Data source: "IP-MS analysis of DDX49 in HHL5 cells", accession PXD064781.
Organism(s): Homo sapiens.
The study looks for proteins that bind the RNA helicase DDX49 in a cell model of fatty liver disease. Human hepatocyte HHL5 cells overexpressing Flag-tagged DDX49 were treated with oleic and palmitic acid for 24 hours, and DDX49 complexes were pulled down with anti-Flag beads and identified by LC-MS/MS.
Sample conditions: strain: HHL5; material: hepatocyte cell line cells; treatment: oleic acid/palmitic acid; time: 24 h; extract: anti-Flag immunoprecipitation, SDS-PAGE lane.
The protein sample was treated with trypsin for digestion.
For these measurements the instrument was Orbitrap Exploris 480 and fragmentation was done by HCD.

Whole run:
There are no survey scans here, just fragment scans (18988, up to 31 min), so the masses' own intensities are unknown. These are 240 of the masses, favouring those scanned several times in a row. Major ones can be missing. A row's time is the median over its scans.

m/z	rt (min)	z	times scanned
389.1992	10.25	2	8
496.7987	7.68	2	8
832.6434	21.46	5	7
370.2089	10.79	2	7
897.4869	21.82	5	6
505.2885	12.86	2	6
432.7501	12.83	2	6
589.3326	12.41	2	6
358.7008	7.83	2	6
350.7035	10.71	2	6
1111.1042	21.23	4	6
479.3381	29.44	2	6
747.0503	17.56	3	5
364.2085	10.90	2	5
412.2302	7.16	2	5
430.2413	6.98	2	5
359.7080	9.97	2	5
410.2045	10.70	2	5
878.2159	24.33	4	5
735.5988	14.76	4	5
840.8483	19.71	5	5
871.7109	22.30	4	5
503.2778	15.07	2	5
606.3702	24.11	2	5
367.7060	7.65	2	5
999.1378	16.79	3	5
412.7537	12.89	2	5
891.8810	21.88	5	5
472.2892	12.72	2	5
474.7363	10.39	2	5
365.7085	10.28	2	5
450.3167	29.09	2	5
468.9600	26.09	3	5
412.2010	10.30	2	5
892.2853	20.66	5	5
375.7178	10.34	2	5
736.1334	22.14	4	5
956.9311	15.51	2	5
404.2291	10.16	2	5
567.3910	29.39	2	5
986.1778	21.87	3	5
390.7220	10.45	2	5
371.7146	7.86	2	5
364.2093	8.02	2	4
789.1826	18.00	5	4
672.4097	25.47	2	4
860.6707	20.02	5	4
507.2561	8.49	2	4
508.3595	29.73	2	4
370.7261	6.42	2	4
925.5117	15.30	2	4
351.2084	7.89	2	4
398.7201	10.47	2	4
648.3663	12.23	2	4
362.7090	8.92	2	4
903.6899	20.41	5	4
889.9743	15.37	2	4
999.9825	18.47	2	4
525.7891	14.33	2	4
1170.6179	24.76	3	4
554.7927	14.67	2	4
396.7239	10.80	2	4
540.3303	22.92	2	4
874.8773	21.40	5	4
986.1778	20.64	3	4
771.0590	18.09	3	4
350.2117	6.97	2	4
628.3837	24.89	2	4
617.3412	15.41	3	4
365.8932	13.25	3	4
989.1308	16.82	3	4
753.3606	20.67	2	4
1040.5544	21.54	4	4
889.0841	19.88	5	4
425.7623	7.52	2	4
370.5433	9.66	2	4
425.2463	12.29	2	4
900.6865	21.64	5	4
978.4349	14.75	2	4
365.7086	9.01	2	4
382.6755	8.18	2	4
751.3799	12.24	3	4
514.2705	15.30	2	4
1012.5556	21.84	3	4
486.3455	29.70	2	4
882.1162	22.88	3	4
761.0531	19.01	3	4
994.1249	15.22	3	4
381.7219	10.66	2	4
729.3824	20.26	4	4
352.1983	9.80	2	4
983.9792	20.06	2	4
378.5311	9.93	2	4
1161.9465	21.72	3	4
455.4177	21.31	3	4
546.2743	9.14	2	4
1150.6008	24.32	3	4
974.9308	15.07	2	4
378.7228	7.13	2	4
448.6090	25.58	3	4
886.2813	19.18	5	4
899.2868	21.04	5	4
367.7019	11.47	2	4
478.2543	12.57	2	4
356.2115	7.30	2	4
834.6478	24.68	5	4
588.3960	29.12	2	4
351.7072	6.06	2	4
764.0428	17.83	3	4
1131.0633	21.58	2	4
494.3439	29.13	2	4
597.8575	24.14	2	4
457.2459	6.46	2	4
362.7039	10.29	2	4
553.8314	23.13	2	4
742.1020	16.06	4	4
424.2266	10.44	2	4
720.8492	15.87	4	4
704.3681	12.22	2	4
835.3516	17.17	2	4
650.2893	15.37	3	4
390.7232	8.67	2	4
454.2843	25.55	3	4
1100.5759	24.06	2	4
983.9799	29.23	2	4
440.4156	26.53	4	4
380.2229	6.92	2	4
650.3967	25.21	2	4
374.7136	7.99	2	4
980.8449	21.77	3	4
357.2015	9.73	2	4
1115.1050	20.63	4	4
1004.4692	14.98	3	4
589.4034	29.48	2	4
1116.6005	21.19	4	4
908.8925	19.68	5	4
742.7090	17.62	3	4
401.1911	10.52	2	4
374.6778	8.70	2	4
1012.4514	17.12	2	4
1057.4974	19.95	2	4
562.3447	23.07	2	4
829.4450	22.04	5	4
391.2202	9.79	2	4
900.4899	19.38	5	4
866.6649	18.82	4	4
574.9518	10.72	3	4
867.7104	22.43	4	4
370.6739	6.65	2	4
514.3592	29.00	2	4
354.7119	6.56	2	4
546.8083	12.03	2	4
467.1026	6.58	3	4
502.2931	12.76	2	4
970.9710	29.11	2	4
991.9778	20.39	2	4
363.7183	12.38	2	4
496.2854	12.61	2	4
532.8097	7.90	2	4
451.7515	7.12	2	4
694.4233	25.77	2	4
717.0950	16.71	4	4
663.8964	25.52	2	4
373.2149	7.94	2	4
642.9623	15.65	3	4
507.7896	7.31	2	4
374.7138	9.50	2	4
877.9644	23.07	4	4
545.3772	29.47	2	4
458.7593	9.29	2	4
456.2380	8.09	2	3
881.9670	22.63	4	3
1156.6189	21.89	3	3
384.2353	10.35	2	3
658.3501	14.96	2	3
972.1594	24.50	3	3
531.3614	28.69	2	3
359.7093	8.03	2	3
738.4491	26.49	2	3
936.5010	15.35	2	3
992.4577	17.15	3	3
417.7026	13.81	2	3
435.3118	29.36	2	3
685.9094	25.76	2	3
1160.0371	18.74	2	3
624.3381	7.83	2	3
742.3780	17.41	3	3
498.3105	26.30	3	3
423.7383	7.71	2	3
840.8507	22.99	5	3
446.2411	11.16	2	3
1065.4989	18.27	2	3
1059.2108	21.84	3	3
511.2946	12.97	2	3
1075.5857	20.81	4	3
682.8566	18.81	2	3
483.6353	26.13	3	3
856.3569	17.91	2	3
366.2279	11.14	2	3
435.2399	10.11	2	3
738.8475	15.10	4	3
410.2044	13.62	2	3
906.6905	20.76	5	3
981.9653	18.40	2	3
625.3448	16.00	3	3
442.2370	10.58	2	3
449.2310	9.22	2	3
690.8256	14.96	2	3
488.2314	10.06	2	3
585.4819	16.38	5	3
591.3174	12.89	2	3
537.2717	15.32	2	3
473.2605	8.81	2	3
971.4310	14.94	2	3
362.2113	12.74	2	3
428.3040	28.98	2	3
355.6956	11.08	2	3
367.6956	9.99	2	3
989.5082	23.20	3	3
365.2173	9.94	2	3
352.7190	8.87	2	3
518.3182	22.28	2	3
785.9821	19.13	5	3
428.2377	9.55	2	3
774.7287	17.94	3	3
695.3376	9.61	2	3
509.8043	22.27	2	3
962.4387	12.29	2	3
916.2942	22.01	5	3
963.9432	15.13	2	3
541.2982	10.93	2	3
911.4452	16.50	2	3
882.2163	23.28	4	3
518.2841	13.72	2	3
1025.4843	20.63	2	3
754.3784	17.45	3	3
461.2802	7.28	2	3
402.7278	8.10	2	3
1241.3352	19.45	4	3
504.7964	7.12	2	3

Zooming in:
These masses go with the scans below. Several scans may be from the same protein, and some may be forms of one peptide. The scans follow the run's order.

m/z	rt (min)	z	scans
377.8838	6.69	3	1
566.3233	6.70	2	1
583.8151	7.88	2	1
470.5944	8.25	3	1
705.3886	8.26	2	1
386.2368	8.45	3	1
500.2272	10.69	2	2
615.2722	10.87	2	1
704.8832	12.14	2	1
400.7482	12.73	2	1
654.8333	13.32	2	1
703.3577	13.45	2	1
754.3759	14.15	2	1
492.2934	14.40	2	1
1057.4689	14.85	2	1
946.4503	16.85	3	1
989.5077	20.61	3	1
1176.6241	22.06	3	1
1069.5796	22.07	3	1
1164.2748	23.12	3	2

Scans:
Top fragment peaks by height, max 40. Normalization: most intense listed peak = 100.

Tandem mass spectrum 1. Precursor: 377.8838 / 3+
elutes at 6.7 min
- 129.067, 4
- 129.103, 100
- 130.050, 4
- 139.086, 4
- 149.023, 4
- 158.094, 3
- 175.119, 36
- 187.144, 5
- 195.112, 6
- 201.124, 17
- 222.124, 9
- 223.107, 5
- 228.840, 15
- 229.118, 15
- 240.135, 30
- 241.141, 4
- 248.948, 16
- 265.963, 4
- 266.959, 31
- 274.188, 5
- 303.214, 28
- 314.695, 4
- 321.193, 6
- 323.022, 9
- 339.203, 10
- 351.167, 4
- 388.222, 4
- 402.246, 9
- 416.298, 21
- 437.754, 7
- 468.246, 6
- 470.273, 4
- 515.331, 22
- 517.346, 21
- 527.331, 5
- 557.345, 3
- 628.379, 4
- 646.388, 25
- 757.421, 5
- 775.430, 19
Explained peaks: 175.119 y1+ +R; 303.214 y2+ +K; 416.298 y3+ +L; 517.346 y4+ +T; 646.388 y5+ +E; 775.430 y6+ +E; 388.222 y6++; 437.754 y7++ +V; 158.094 y1-NH3+; 628.379 y5-H2O+; 314.695 y5-H2O++; 757.421 y6-H2O+; 240.135 b2-H2O+; 339.203 b3-H2O+; 468.246 b4-H2O+; 201.124 VE-CO internal; 229.118 VE internal
Proposed peptide: EKVEETLKR
P(correct): 0.99
Close rivals: n/a

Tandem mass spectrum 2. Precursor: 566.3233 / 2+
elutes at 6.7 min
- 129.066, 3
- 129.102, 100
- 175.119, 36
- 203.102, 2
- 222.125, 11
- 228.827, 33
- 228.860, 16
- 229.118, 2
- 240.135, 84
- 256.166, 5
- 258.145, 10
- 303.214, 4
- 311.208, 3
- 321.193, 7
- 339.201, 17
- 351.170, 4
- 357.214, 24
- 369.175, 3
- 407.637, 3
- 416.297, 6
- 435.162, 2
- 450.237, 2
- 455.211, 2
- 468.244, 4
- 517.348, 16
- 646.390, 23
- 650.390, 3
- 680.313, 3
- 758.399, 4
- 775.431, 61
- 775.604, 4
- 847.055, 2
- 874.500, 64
The same neutral mass as scan 1, in a different charge state and at about the same time. Shared peaks include that scan's y1+, y2+, y3+, y4+, y5+ and y6+.
Explained peaks: 175.119 y1+ +R; 303.214 y2+ +K; 416.297 y3+ +L; 517.348 y4+ +T; 646.390 y5+ +E; 775.431 y6+ +E; 874.500 y7+ +V; 258.145 b2+ +EK; 357.214 b3+ +V; 758.399 y6-NH3+; 240.135 b2-H2O+; 339.201 b3-H2O+; 468.244 b4-H2O+; 229.118 VE internal
Proposed peptide: EKVEETLKR
P(correct): 0.99
Close rivals: n/a

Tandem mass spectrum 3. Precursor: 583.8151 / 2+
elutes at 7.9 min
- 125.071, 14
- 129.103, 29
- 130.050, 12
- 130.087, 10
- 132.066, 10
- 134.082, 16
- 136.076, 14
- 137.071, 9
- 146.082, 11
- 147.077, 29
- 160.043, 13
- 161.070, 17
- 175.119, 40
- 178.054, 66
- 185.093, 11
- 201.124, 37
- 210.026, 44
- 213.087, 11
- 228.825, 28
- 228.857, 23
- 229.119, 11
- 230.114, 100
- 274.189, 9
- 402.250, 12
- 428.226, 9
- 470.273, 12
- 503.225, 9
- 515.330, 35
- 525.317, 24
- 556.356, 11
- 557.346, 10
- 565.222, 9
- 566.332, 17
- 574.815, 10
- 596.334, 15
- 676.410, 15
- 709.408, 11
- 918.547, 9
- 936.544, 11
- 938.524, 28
Explained peaks: 147.077 y1+ +Q; 596.334 y5+; 709.408 y6+ +L; 938.524 y8+ +TQ; 229.119 b2+ +EV; 130.050 y1-NH3+; 201.124 a2+; 574.815 p-H2O++
Proposed peptide: EVTQLRHGVQ
P(correct): 0.40
Close rivals: n/a

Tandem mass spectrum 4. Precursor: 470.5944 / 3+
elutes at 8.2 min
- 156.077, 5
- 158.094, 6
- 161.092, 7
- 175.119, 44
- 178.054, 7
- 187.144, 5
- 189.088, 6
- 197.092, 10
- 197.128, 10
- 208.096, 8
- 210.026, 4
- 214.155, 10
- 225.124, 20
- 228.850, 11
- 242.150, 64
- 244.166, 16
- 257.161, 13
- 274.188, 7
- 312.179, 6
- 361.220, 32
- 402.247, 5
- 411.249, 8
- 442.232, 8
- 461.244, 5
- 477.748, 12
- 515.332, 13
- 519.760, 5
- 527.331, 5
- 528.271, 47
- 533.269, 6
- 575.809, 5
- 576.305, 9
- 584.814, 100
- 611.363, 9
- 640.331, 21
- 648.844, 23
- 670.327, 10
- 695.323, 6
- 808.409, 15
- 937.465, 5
Explained peaks: 175.119 y1+ +R; 274.188 y2+ +V; 361.220 y3+ +S; 533.269 y5+ +GD; 670.327 y6+ +H; 442.232 y8++ +GR; 477.748 y9++ +A; 528.271 y10++ +T; 584.814 y11++ +I; 648.844 y12++ +Q; 242.150 b2+ +LQ; 158.094 y1-NH3+; 257.161 y2-NH3+; 937.465 y9-NH3+; 519.760 y10-NH3++; 575.809 y11-H2O++; 576.305 y11-NH3++; 640.331 y12-NH3++; 225.124 b2-NH3+; 214.155 a2+
Proposed peptide: LQITAGRHGDSVR
P(correct): 0.99
Close rivals: n/a

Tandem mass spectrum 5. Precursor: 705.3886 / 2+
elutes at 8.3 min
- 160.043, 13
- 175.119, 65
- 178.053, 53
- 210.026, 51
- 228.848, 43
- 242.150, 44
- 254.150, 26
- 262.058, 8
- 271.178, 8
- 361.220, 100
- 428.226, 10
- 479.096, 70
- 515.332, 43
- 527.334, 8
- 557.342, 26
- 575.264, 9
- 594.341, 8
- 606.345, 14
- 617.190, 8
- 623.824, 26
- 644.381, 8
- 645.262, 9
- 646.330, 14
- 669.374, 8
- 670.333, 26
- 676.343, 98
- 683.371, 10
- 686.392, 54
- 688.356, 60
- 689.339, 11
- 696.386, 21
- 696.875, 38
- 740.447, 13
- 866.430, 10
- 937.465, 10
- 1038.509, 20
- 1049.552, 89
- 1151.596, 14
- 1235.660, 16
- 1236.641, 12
Same neutral mass as scan 4, in a different charge state and at about the same time. Shared peaks include that scan's b2+, y1+, y3+ and y6+.
Explained peaks: 175.119 y1+ +R; 361.220 y3+ +SV; 670.333 y6+ +HGD; 242.150 b2+ +LQ; 740.447 b7+; 1049.552 b10+ +HGD; 1235.660 b12+ +SV; 866.430 y8-NH3+; 937.465 y9-NH3+; 1038.509 y10-NH3+; 1151.596 y11-NH3+; 696.386 p-H2O++; 696.875 p-NH3++
Proposed peptide: LQITAGRHGDSVR
P(correct): 0.75
Close rivals: n/a

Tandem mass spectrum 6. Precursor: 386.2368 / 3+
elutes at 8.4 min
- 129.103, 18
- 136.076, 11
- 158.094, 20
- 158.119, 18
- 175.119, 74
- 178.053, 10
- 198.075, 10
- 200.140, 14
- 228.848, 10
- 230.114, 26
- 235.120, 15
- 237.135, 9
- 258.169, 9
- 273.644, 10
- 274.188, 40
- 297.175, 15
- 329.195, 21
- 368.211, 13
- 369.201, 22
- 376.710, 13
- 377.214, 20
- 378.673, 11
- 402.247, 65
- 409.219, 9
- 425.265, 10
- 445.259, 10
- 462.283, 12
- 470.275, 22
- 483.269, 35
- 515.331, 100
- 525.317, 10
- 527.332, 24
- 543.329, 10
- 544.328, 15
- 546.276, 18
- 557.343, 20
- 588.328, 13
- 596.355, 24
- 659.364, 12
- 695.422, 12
Explained peaks: no ion series assigned
Proposed peptide: no confident match

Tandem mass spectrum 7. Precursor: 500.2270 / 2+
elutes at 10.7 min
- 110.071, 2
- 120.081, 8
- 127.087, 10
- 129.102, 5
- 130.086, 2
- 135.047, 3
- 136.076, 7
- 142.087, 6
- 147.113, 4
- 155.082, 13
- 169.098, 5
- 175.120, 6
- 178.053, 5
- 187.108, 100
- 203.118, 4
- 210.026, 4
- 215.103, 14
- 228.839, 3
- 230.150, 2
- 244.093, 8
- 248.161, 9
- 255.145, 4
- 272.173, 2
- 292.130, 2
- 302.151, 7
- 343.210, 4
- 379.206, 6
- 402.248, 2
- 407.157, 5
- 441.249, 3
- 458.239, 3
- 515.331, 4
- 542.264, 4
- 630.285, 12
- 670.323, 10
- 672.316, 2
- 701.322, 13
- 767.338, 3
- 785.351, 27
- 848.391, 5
Explained peaks: 147.113 y1+ +K; 248.161 y2+ +T; 379.206 y3+ +M; 542.264 y4+ +Y; 670.323 y6+ +GA; 785.351 y7+ +D; 215.103 b2+ +DV; 129.102 y1-H2O+; 130.086 y1-NH3+; 230.150 y2-H2O+; 767.338 y7-H2O+; 187.108 a2+; 244.093 DGA internal; 292.130 GAY internal; 407.157 DGAY internal; 136.076 Y immonium
Proposed peptide: DVDGAYMTK
P(correct): 0.99
Close rivals: n/a

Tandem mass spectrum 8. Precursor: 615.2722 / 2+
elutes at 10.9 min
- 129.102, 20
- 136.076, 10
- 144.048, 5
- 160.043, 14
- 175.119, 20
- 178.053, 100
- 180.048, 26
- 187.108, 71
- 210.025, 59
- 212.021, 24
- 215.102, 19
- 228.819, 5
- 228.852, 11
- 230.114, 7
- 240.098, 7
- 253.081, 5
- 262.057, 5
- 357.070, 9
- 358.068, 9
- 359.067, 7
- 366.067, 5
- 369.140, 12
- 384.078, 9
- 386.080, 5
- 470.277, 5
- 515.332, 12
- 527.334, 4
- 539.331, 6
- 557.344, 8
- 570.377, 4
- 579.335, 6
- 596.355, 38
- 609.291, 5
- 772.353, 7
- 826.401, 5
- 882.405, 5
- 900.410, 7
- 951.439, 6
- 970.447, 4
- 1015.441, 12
Compared with scan 7, the neutral mass is about 230.09 Da heavier. Shared peaks include scan 7's b2+. Shifted by that mass: scan 7's y3+ to 609.291 (y5+ here), y4+ to 772.353 (y6+ here), y6+ to 900.410 (y8+ here), y7+ to 1015.441 (y9+ here).
Explained peaks: 609.291 y5+; 772.353 y6+ +Y; 900.410 y8+ +GA; 1015.441 y9+ +D; 215.102 b2+ +DV; 882.405 y8-H2O+; 951.439 y9-CH4SO+; 369.140 b4-H2O+; 187.108 a2+; 136.076 Y immonium
Proposed peptide: DVDGAYM(ox)TKVD
P(correct): 0.80
Close rivals: n/a

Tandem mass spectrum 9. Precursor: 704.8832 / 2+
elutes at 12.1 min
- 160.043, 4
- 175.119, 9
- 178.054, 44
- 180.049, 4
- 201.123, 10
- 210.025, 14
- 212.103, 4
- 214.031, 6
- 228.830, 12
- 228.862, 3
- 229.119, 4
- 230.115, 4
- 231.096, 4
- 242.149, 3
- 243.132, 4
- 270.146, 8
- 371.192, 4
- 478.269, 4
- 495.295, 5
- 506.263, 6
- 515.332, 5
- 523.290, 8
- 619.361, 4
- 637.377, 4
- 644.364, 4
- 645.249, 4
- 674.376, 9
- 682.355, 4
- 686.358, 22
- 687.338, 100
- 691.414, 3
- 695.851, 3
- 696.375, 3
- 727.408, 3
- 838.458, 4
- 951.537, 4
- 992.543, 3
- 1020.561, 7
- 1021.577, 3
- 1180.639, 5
Explained peaks: 682.355 y6+; 838.458 y7+ +R; 951.537 y8+ +L; 1180.639 y10+ +TQ; 229.119 b2+ +EV; 727.408 b6+; 1020.561 b9+ +HGV; 243.132 y2-H2O+; 371.192 y3-H2O+; 201.123 a2+; 696.375 p-NH3++
Proposed peptide: EVTQLRHGVQEL
P(correct): 0.90
Close rivals: n/a

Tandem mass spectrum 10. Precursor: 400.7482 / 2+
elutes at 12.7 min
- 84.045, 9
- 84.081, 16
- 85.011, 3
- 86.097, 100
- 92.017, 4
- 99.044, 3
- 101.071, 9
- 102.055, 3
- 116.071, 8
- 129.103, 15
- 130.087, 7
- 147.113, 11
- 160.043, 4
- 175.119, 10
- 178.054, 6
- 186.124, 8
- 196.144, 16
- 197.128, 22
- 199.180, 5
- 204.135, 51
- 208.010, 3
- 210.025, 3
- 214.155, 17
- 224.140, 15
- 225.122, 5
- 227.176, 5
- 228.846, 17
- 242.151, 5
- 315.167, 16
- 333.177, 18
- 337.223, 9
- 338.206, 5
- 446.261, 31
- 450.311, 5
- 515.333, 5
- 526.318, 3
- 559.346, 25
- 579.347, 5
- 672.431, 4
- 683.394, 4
Explained peaks: 147.113 y1+ +K; 204.135 y2+ +G; 333.177 y3+ +E; 446.261 y4+ +L; 559.346 y5+ +I; 672.431 y6+ +L; 242.151 b2+ +QL; 129.103 y1-H2O+; 130.087 y1-NH3+; 186.124 y2-H2O+; 315.167 y3-H2O+; 224.140 b2-H2O+; 225.122 b2-NH3+; 337.223 b3-H2O+; 338.206 b3-NH3+; 450.311 b4-H2O+; 579.347 b5-H2O+; 101.071 a1+; 214.155 a2+; 199.180 LI-CO internal; 227.176 LI internal; 84.045 E-H2O immonium; 84.081 K-NH3 immonium; 86.097 L/I immonium; 102.055 E immonium
Proposed peptide: QLILEGK
P(correct): 0.99
Close rivals: n/a

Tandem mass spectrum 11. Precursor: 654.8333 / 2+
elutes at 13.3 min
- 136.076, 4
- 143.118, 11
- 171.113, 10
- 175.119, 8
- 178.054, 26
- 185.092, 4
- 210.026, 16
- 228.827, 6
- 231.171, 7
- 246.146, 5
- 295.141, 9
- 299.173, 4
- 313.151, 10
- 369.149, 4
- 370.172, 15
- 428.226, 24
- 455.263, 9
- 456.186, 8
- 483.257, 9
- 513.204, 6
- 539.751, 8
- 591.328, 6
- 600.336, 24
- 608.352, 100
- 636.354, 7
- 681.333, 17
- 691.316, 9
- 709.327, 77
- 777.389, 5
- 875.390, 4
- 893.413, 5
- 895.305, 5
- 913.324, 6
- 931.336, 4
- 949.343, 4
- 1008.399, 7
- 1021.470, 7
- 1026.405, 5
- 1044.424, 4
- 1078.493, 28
Explained peaks: 231.171 y2+ +LV; 600.336 y6+; 369.149 b4+; 456.186 b5+ +S; 513.204 b6+ +G; 709.327 b8+ +PV; 893.413 b10+ +PS; 1021.470 b11+ +Q; 1078.493 b12+ +G; 539.751 b12++; 691.316 b8-H2O+; 681.333 a8+; 295.141 PSQ-H2O internal; 299.173 QGL internal; 313.151 PSQ internal; 370.172 PSQG internal; 483.257 PSQGL internal
Proposed peptide: SGSHSGPVPSQGLV
P(correct): 0.99
Close rivals: n/a

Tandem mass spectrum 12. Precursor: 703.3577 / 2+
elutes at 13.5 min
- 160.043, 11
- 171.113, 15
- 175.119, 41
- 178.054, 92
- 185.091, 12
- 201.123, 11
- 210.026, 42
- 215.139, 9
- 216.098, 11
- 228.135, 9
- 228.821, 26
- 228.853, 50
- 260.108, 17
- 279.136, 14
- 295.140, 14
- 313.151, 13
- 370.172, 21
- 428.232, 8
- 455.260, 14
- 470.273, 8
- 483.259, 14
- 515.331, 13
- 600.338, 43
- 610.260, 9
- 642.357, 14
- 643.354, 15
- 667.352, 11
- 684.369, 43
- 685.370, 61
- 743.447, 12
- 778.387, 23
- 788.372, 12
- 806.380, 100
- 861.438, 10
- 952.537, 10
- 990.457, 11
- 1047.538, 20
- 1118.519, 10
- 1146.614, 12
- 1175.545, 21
Relative to scan 11, this peptide measures about 97.05 Da heavier. Recurring here: scan 11's y6+. Shifted by that mass: scan 11's b6+ to 610.260 (b7+ here), b8+ to 806.380 (b9+ here), b10+ to 990.457 (b11+ here), b11+ to 1118.519 (b12+ here), b12+ to 1175.545 (b13+ here).
Explained peaks: 600.338 y6+; 185.091 b2+ +PS; 610.260 b7+; 806.380 b9+ +PV; 990.457 b11+ +PS; 1118.519 b12+ +Q; 1175.545 b13+ +G; 788.372 b9-H2O+; 778.387 a9+; 295.140 PSQ-H2O internal; 313.151 PSQ internal; 370.172 PSQG internal; 483.259 PSQGL internal
Proposed peptide: PSGSHSGPVPSQGLV
P(correct): 0.90
Close rivals: n/a

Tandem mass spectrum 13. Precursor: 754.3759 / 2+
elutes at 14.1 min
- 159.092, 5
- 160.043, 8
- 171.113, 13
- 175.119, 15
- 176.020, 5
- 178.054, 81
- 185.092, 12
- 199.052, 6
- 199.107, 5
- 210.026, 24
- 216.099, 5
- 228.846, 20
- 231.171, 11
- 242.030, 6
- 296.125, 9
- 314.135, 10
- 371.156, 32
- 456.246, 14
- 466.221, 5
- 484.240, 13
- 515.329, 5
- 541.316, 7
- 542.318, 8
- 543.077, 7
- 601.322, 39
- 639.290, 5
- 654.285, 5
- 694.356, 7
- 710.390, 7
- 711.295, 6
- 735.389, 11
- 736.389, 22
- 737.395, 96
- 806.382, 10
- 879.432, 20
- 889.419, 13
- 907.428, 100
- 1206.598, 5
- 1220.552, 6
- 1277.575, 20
Compared with scan 11, the neutral mass is about 199.09 Da heavier. Shared peaks include that scan's y2+. Moved by the same mass, divided by the ion's charge: that scan's b11+ to 1220.552 (b13+ here), b12+ to 1277.575 (b14+ here), b12++ to 639.290 (b14++ here).
Explained peaks: 231.171 y2+ +LV; 601.322 y6+; 199.107 b2+ +TP; 654.285 b7+; 711.295 b8+ +G; 907.428 b10+ +PV; 1220.552 b13+ +PSQ(deam); 1277.575 b14+ +G; 639.290 b14++; 889.419 b10-H2O+; 171.113 a2+; 879.432 a10+; 296.125 PSQ(deam)-H2O internal; 314.135 PSQ(deam) internal; 371.156 PSQ(deam)G internal; 484.240 PSQ(deam)GL internal
Proposed peptide: TPSGSHSGPVPSQ(deam)GLV
P(correct): 0.85
Close rivals: n/a

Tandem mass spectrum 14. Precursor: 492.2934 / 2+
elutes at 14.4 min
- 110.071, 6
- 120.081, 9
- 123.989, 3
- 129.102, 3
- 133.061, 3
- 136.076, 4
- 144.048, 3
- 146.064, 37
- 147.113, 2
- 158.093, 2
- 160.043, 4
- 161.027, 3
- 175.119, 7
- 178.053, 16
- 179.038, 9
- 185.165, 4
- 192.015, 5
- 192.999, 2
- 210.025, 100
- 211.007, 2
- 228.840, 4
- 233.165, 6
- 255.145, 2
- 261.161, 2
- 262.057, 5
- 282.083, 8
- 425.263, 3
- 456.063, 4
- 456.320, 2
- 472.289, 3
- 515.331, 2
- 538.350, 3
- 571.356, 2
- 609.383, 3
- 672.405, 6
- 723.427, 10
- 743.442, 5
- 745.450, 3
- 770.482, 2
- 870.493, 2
Explained peaks: 175.119 y1+ +R; 425.263 y3+ +IH; 538.350 y4+ +I; 609.383 y5+ +A; 723.427 y6+ +N; 870.493 y7+ +F; 261.161 b2+ +LF; 672.405 b6+; 158.093 y1-NH3+; 233.165 a2+; 110.071 H immonium; 120.081 F immonium
Proposed peptide: LFNAIIHR
P(correct): 0.99
Close rivals: n/a

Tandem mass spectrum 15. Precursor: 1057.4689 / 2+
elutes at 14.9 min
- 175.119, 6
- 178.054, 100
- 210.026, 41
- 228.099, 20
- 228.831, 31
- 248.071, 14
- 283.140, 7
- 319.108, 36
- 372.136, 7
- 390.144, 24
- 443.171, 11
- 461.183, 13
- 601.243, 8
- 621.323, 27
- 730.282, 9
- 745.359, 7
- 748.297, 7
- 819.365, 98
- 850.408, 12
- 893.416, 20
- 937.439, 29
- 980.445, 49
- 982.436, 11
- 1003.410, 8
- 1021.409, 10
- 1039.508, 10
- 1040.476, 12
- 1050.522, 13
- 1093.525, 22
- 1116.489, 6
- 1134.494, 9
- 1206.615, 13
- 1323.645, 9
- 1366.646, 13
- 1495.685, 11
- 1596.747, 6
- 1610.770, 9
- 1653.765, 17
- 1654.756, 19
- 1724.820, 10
Explained peaks: 893.416 y9+; 980.445 y10+ +S; 1093.525 y11+ +I; 1206.615 y12+ +L; 1366.646 y13+ +C(cam); 1495.685 y14+ +E; 1596.747 y15+ +T; 1653.765 y16+ +G; 1724.820 y17+ +A; 248.071 b2+ +SC(cam); 319.108 b3+ +A; 390.144 b4+ +A; 461.183 b5+ +A; 748.297 b8+ +GTE; 1021.409 b10+ +C(cam)L; 1134.494 b11+ +I; 819.365 y8-NH3+; 372.136 b4-H2O+; 443.171 b5-H2O+; 601.243 b7-H2O+; 730.282 b8-H2O+; 1003.410 b10-H2O+; 1116.489 b11-H2O+; 1654.756 y16+ M+1
Proposed peptide: SC(cam)AAAGTEC(cam)LISGWGNTKSSG
P(correct): 0.99
Close rivals: n/a

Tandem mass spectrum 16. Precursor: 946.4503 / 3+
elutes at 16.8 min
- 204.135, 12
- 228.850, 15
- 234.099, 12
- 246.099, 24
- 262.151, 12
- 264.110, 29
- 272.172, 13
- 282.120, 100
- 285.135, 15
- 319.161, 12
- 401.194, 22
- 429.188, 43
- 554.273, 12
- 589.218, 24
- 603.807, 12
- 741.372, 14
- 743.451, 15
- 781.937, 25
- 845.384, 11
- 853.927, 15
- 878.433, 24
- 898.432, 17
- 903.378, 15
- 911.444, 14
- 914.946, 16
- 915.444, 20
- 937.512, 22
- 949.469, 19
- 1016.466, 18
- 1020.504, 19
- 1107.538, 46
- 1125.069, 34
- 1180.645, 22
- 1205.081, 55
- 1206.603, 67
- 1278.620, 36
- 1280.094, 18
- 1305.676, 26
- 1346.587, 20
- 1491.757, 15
Explained peaks: no ion series assigned
Proposed peptide: unknown

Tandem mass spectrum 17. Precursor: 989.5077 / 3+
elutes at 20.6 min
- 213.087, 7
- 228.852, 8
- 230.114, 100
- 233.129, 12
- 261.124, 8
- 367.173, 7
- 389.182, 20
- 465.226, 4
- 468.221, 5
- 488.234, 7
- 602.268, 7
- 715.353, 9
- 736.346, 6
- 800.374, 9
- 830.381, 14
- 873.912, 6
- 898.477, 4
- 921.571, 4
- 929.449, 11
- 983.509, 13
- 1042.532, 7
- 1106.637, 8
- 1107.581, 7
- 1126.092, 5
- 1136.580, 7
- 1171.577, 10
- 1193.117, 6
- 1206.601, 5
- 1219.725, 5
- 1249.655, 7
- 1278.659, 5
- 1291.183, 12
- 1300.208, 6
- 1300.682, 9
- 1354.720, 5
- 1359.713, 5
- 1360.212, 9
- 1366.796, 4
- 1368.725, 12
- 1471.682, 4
Explained peaks: 715.353 y14++; 898.477 y17++ +PRL; 1171.577 b11+; 983.509 p-H2O+++
Proposed peptide: C(cam)RGPLAM(ox)GLAQPRLLSGPSQ(deam)ESPQTLGK
P(correct): 0.20
Close rivals: C(cam)RGPLAM(ox)GLAQPRLLSGPSQESPQ(deam)TLGK 0.20; C(cam)RGPLAM(ox)GLAQ(deam)PRLLSGPSQESPQTLGK 0.05

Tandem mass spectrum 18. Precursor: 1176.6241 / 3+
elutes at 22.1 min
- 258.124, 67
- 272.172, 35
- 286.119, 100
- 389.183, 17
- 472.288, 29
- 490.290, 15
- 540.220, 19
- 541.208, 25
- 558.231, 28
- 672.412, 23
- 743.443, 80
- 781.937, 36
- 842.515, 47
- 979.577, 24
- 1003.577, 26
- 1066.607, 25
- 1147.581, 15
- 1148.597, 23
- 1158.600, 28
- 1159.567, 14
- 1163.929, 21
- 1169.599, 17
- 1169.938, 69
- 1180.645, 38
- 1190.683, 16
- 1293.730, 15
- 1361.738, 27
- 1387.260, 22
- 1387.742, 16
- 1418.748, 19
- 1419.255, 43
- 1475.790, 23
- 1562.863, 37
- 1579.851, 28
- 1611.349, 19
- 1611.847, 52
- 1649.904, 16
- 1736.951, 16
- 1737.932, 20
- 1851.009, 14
Explained peaks: no ion series assigned
Proposed peptide: unknown

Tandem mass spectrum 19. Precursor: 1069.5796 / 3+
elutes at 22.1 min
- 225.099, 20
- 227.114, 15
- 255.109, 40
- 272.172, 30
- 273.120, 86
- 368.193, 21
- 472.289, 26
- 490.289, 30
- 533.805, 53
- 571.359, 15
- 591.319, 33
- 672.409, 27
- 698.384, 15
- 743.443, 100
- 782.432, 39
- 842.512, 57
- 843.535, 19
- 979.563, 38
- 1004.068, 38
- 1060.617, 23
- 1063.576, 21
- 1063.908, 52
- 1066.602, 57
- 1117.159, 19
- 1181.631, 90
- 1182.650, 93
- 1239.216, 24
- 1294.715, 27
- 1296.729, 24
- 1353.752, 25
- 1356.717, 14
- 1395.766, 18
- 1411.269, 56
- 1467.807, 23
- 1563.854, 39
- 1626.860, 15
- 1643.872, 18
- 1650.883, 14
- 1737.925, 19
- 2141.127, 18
Explained peaks: 1181.631 y12+; 1294.715 y13+ +L; 1182.650 y25++; 591.319 b5+; 1356.717 b13+; 1066.602 y23-NH3++; 1004.068 b21-H2O++; 1063.576 p-NH3+++; 1063.908 p-NH3+++ M+1
Proposed peptide: SLYNLGGHKSISVSVAGGALLGRALGGFGFGSR via the M+1 peak
P(correct): 0.55
Close rivals: n/a

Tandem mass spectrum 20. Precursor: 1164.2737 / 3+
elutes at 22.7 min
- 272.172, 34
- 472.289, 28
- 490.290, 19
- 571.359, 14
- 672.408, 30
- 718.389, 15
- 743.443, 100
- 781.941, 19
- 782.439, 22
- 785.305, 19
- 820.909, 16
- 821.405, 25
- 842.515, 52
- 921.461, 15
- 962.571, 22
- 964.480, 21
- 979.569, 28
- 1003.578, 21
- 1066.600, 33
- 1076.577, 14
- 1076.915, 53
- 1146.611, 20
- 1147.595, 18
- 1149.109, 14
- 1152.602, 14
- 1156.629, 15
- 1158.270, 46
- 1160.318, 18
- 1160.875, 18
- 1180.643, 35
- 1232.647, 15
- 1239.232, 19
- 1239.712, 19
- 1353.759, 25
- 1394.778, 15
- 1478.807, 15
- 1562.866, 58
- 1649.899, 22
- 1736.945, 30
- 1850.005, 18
Explained peaks: 1562.866 y14+; 781.941 y14++; 1649.899 y15+ +S; 1147.595 b22++; 1232.647 y23-NH3++; 1158.270 p-NH3+++; 782.439 y14++ M+1
Proposed peptide: GAGSYTIM(ox)VLFADQATPTSPIRVKVEPSHDASK via the M+1 peak
P(correct): 0.50
Close rivals: n/a

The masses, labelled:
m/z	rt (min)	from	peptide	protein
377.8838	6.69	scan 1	EKVEETLKR	DDX49
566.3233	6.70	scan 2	EKVEETLKR	DDX49
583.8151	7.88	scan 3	EVTQLRHGVQ (only a guess)	KRT9 (or a close relative), a contaminant, if the peptide is right
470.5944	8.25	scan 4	LQITAGRHGDSVR	KRT1 (or a close relative), a contaminant
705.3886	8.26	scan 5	LQITAGRHGDSVR (uncertain)	KRT1 (or a close relative), a contaminant, if the peptide is right
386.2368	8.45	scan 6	not assigned	-
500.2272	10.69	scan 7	DVDGAYMTK	KRT1 (or a close relative), a contaminant
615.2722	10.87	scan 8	DVDGAYM(ox)TKVD (uncertain)	KRT1 (or a close relative), a contaminant, if the peptide is right
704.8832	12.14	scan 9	EVTQLRHGVQEL	KRT9 (or a close relative), a contaminant
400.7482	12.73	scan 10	QLILEGK	DDX49
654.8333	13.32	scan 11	SGSHSGPVPSQGLV	DDX49
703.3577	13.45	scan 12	PSGSHSGPVPSQGLV	DDX49
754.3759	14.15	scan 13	TPSGSHSGPVPSQ(deam)GLV	DDX49
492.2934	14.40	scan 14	LFNAIIHR	PLEC
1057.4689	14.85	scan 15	SC(cam)AAAGTEC(cam)LISGWGNTKSSG	Trypsin (P00761) of Sus scrofa, a contaminant
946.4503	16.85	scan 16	not assigned	-
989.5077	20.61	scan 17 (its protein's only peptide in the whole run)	C(cam)RGPLAM(ox)GLAQPRLLSGPSQ(deam)ESPQTLGK (only a guess)	REPIN1 (or a close relative), if the peptide is right (rests on one peptide)
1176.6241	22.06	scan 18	not assigned	-
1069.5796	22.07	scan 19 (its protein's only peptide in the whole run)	SLYNLGGHKSISVSVAGGALLGRALGGFGFGSR via the M+1 peak (uncertain)	KRT79 (or a close relative), a contaminant, if the peptide is right (rests on one peptide)
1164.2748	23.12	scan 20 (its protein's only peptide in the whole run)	GAGSYTIM(ox)VLFADQATPTSPIRVKVEPSHDASK via the M+1 peak (only a guess)	FLNA, if the peptide is right (rests on one peptide)

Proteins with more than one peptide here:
- Scans 1, 2, 10, 11, 12 and 13: 5 peptides of Probable ATP-dependent RNA helicase DDX49 (DDX49, Q9Y6V7). These scans cover residues 415-421, 445-453 and 468-483 of its 483 residues.
- Scans 4 and 7: 2 peptides of Keratin, type II cytoskeletal 1 (KRT1, P04264), a common contaminant. These scans cover residues 290-298 and 380-392 of its 644 residues. Scans 5 and 8 may belong here too.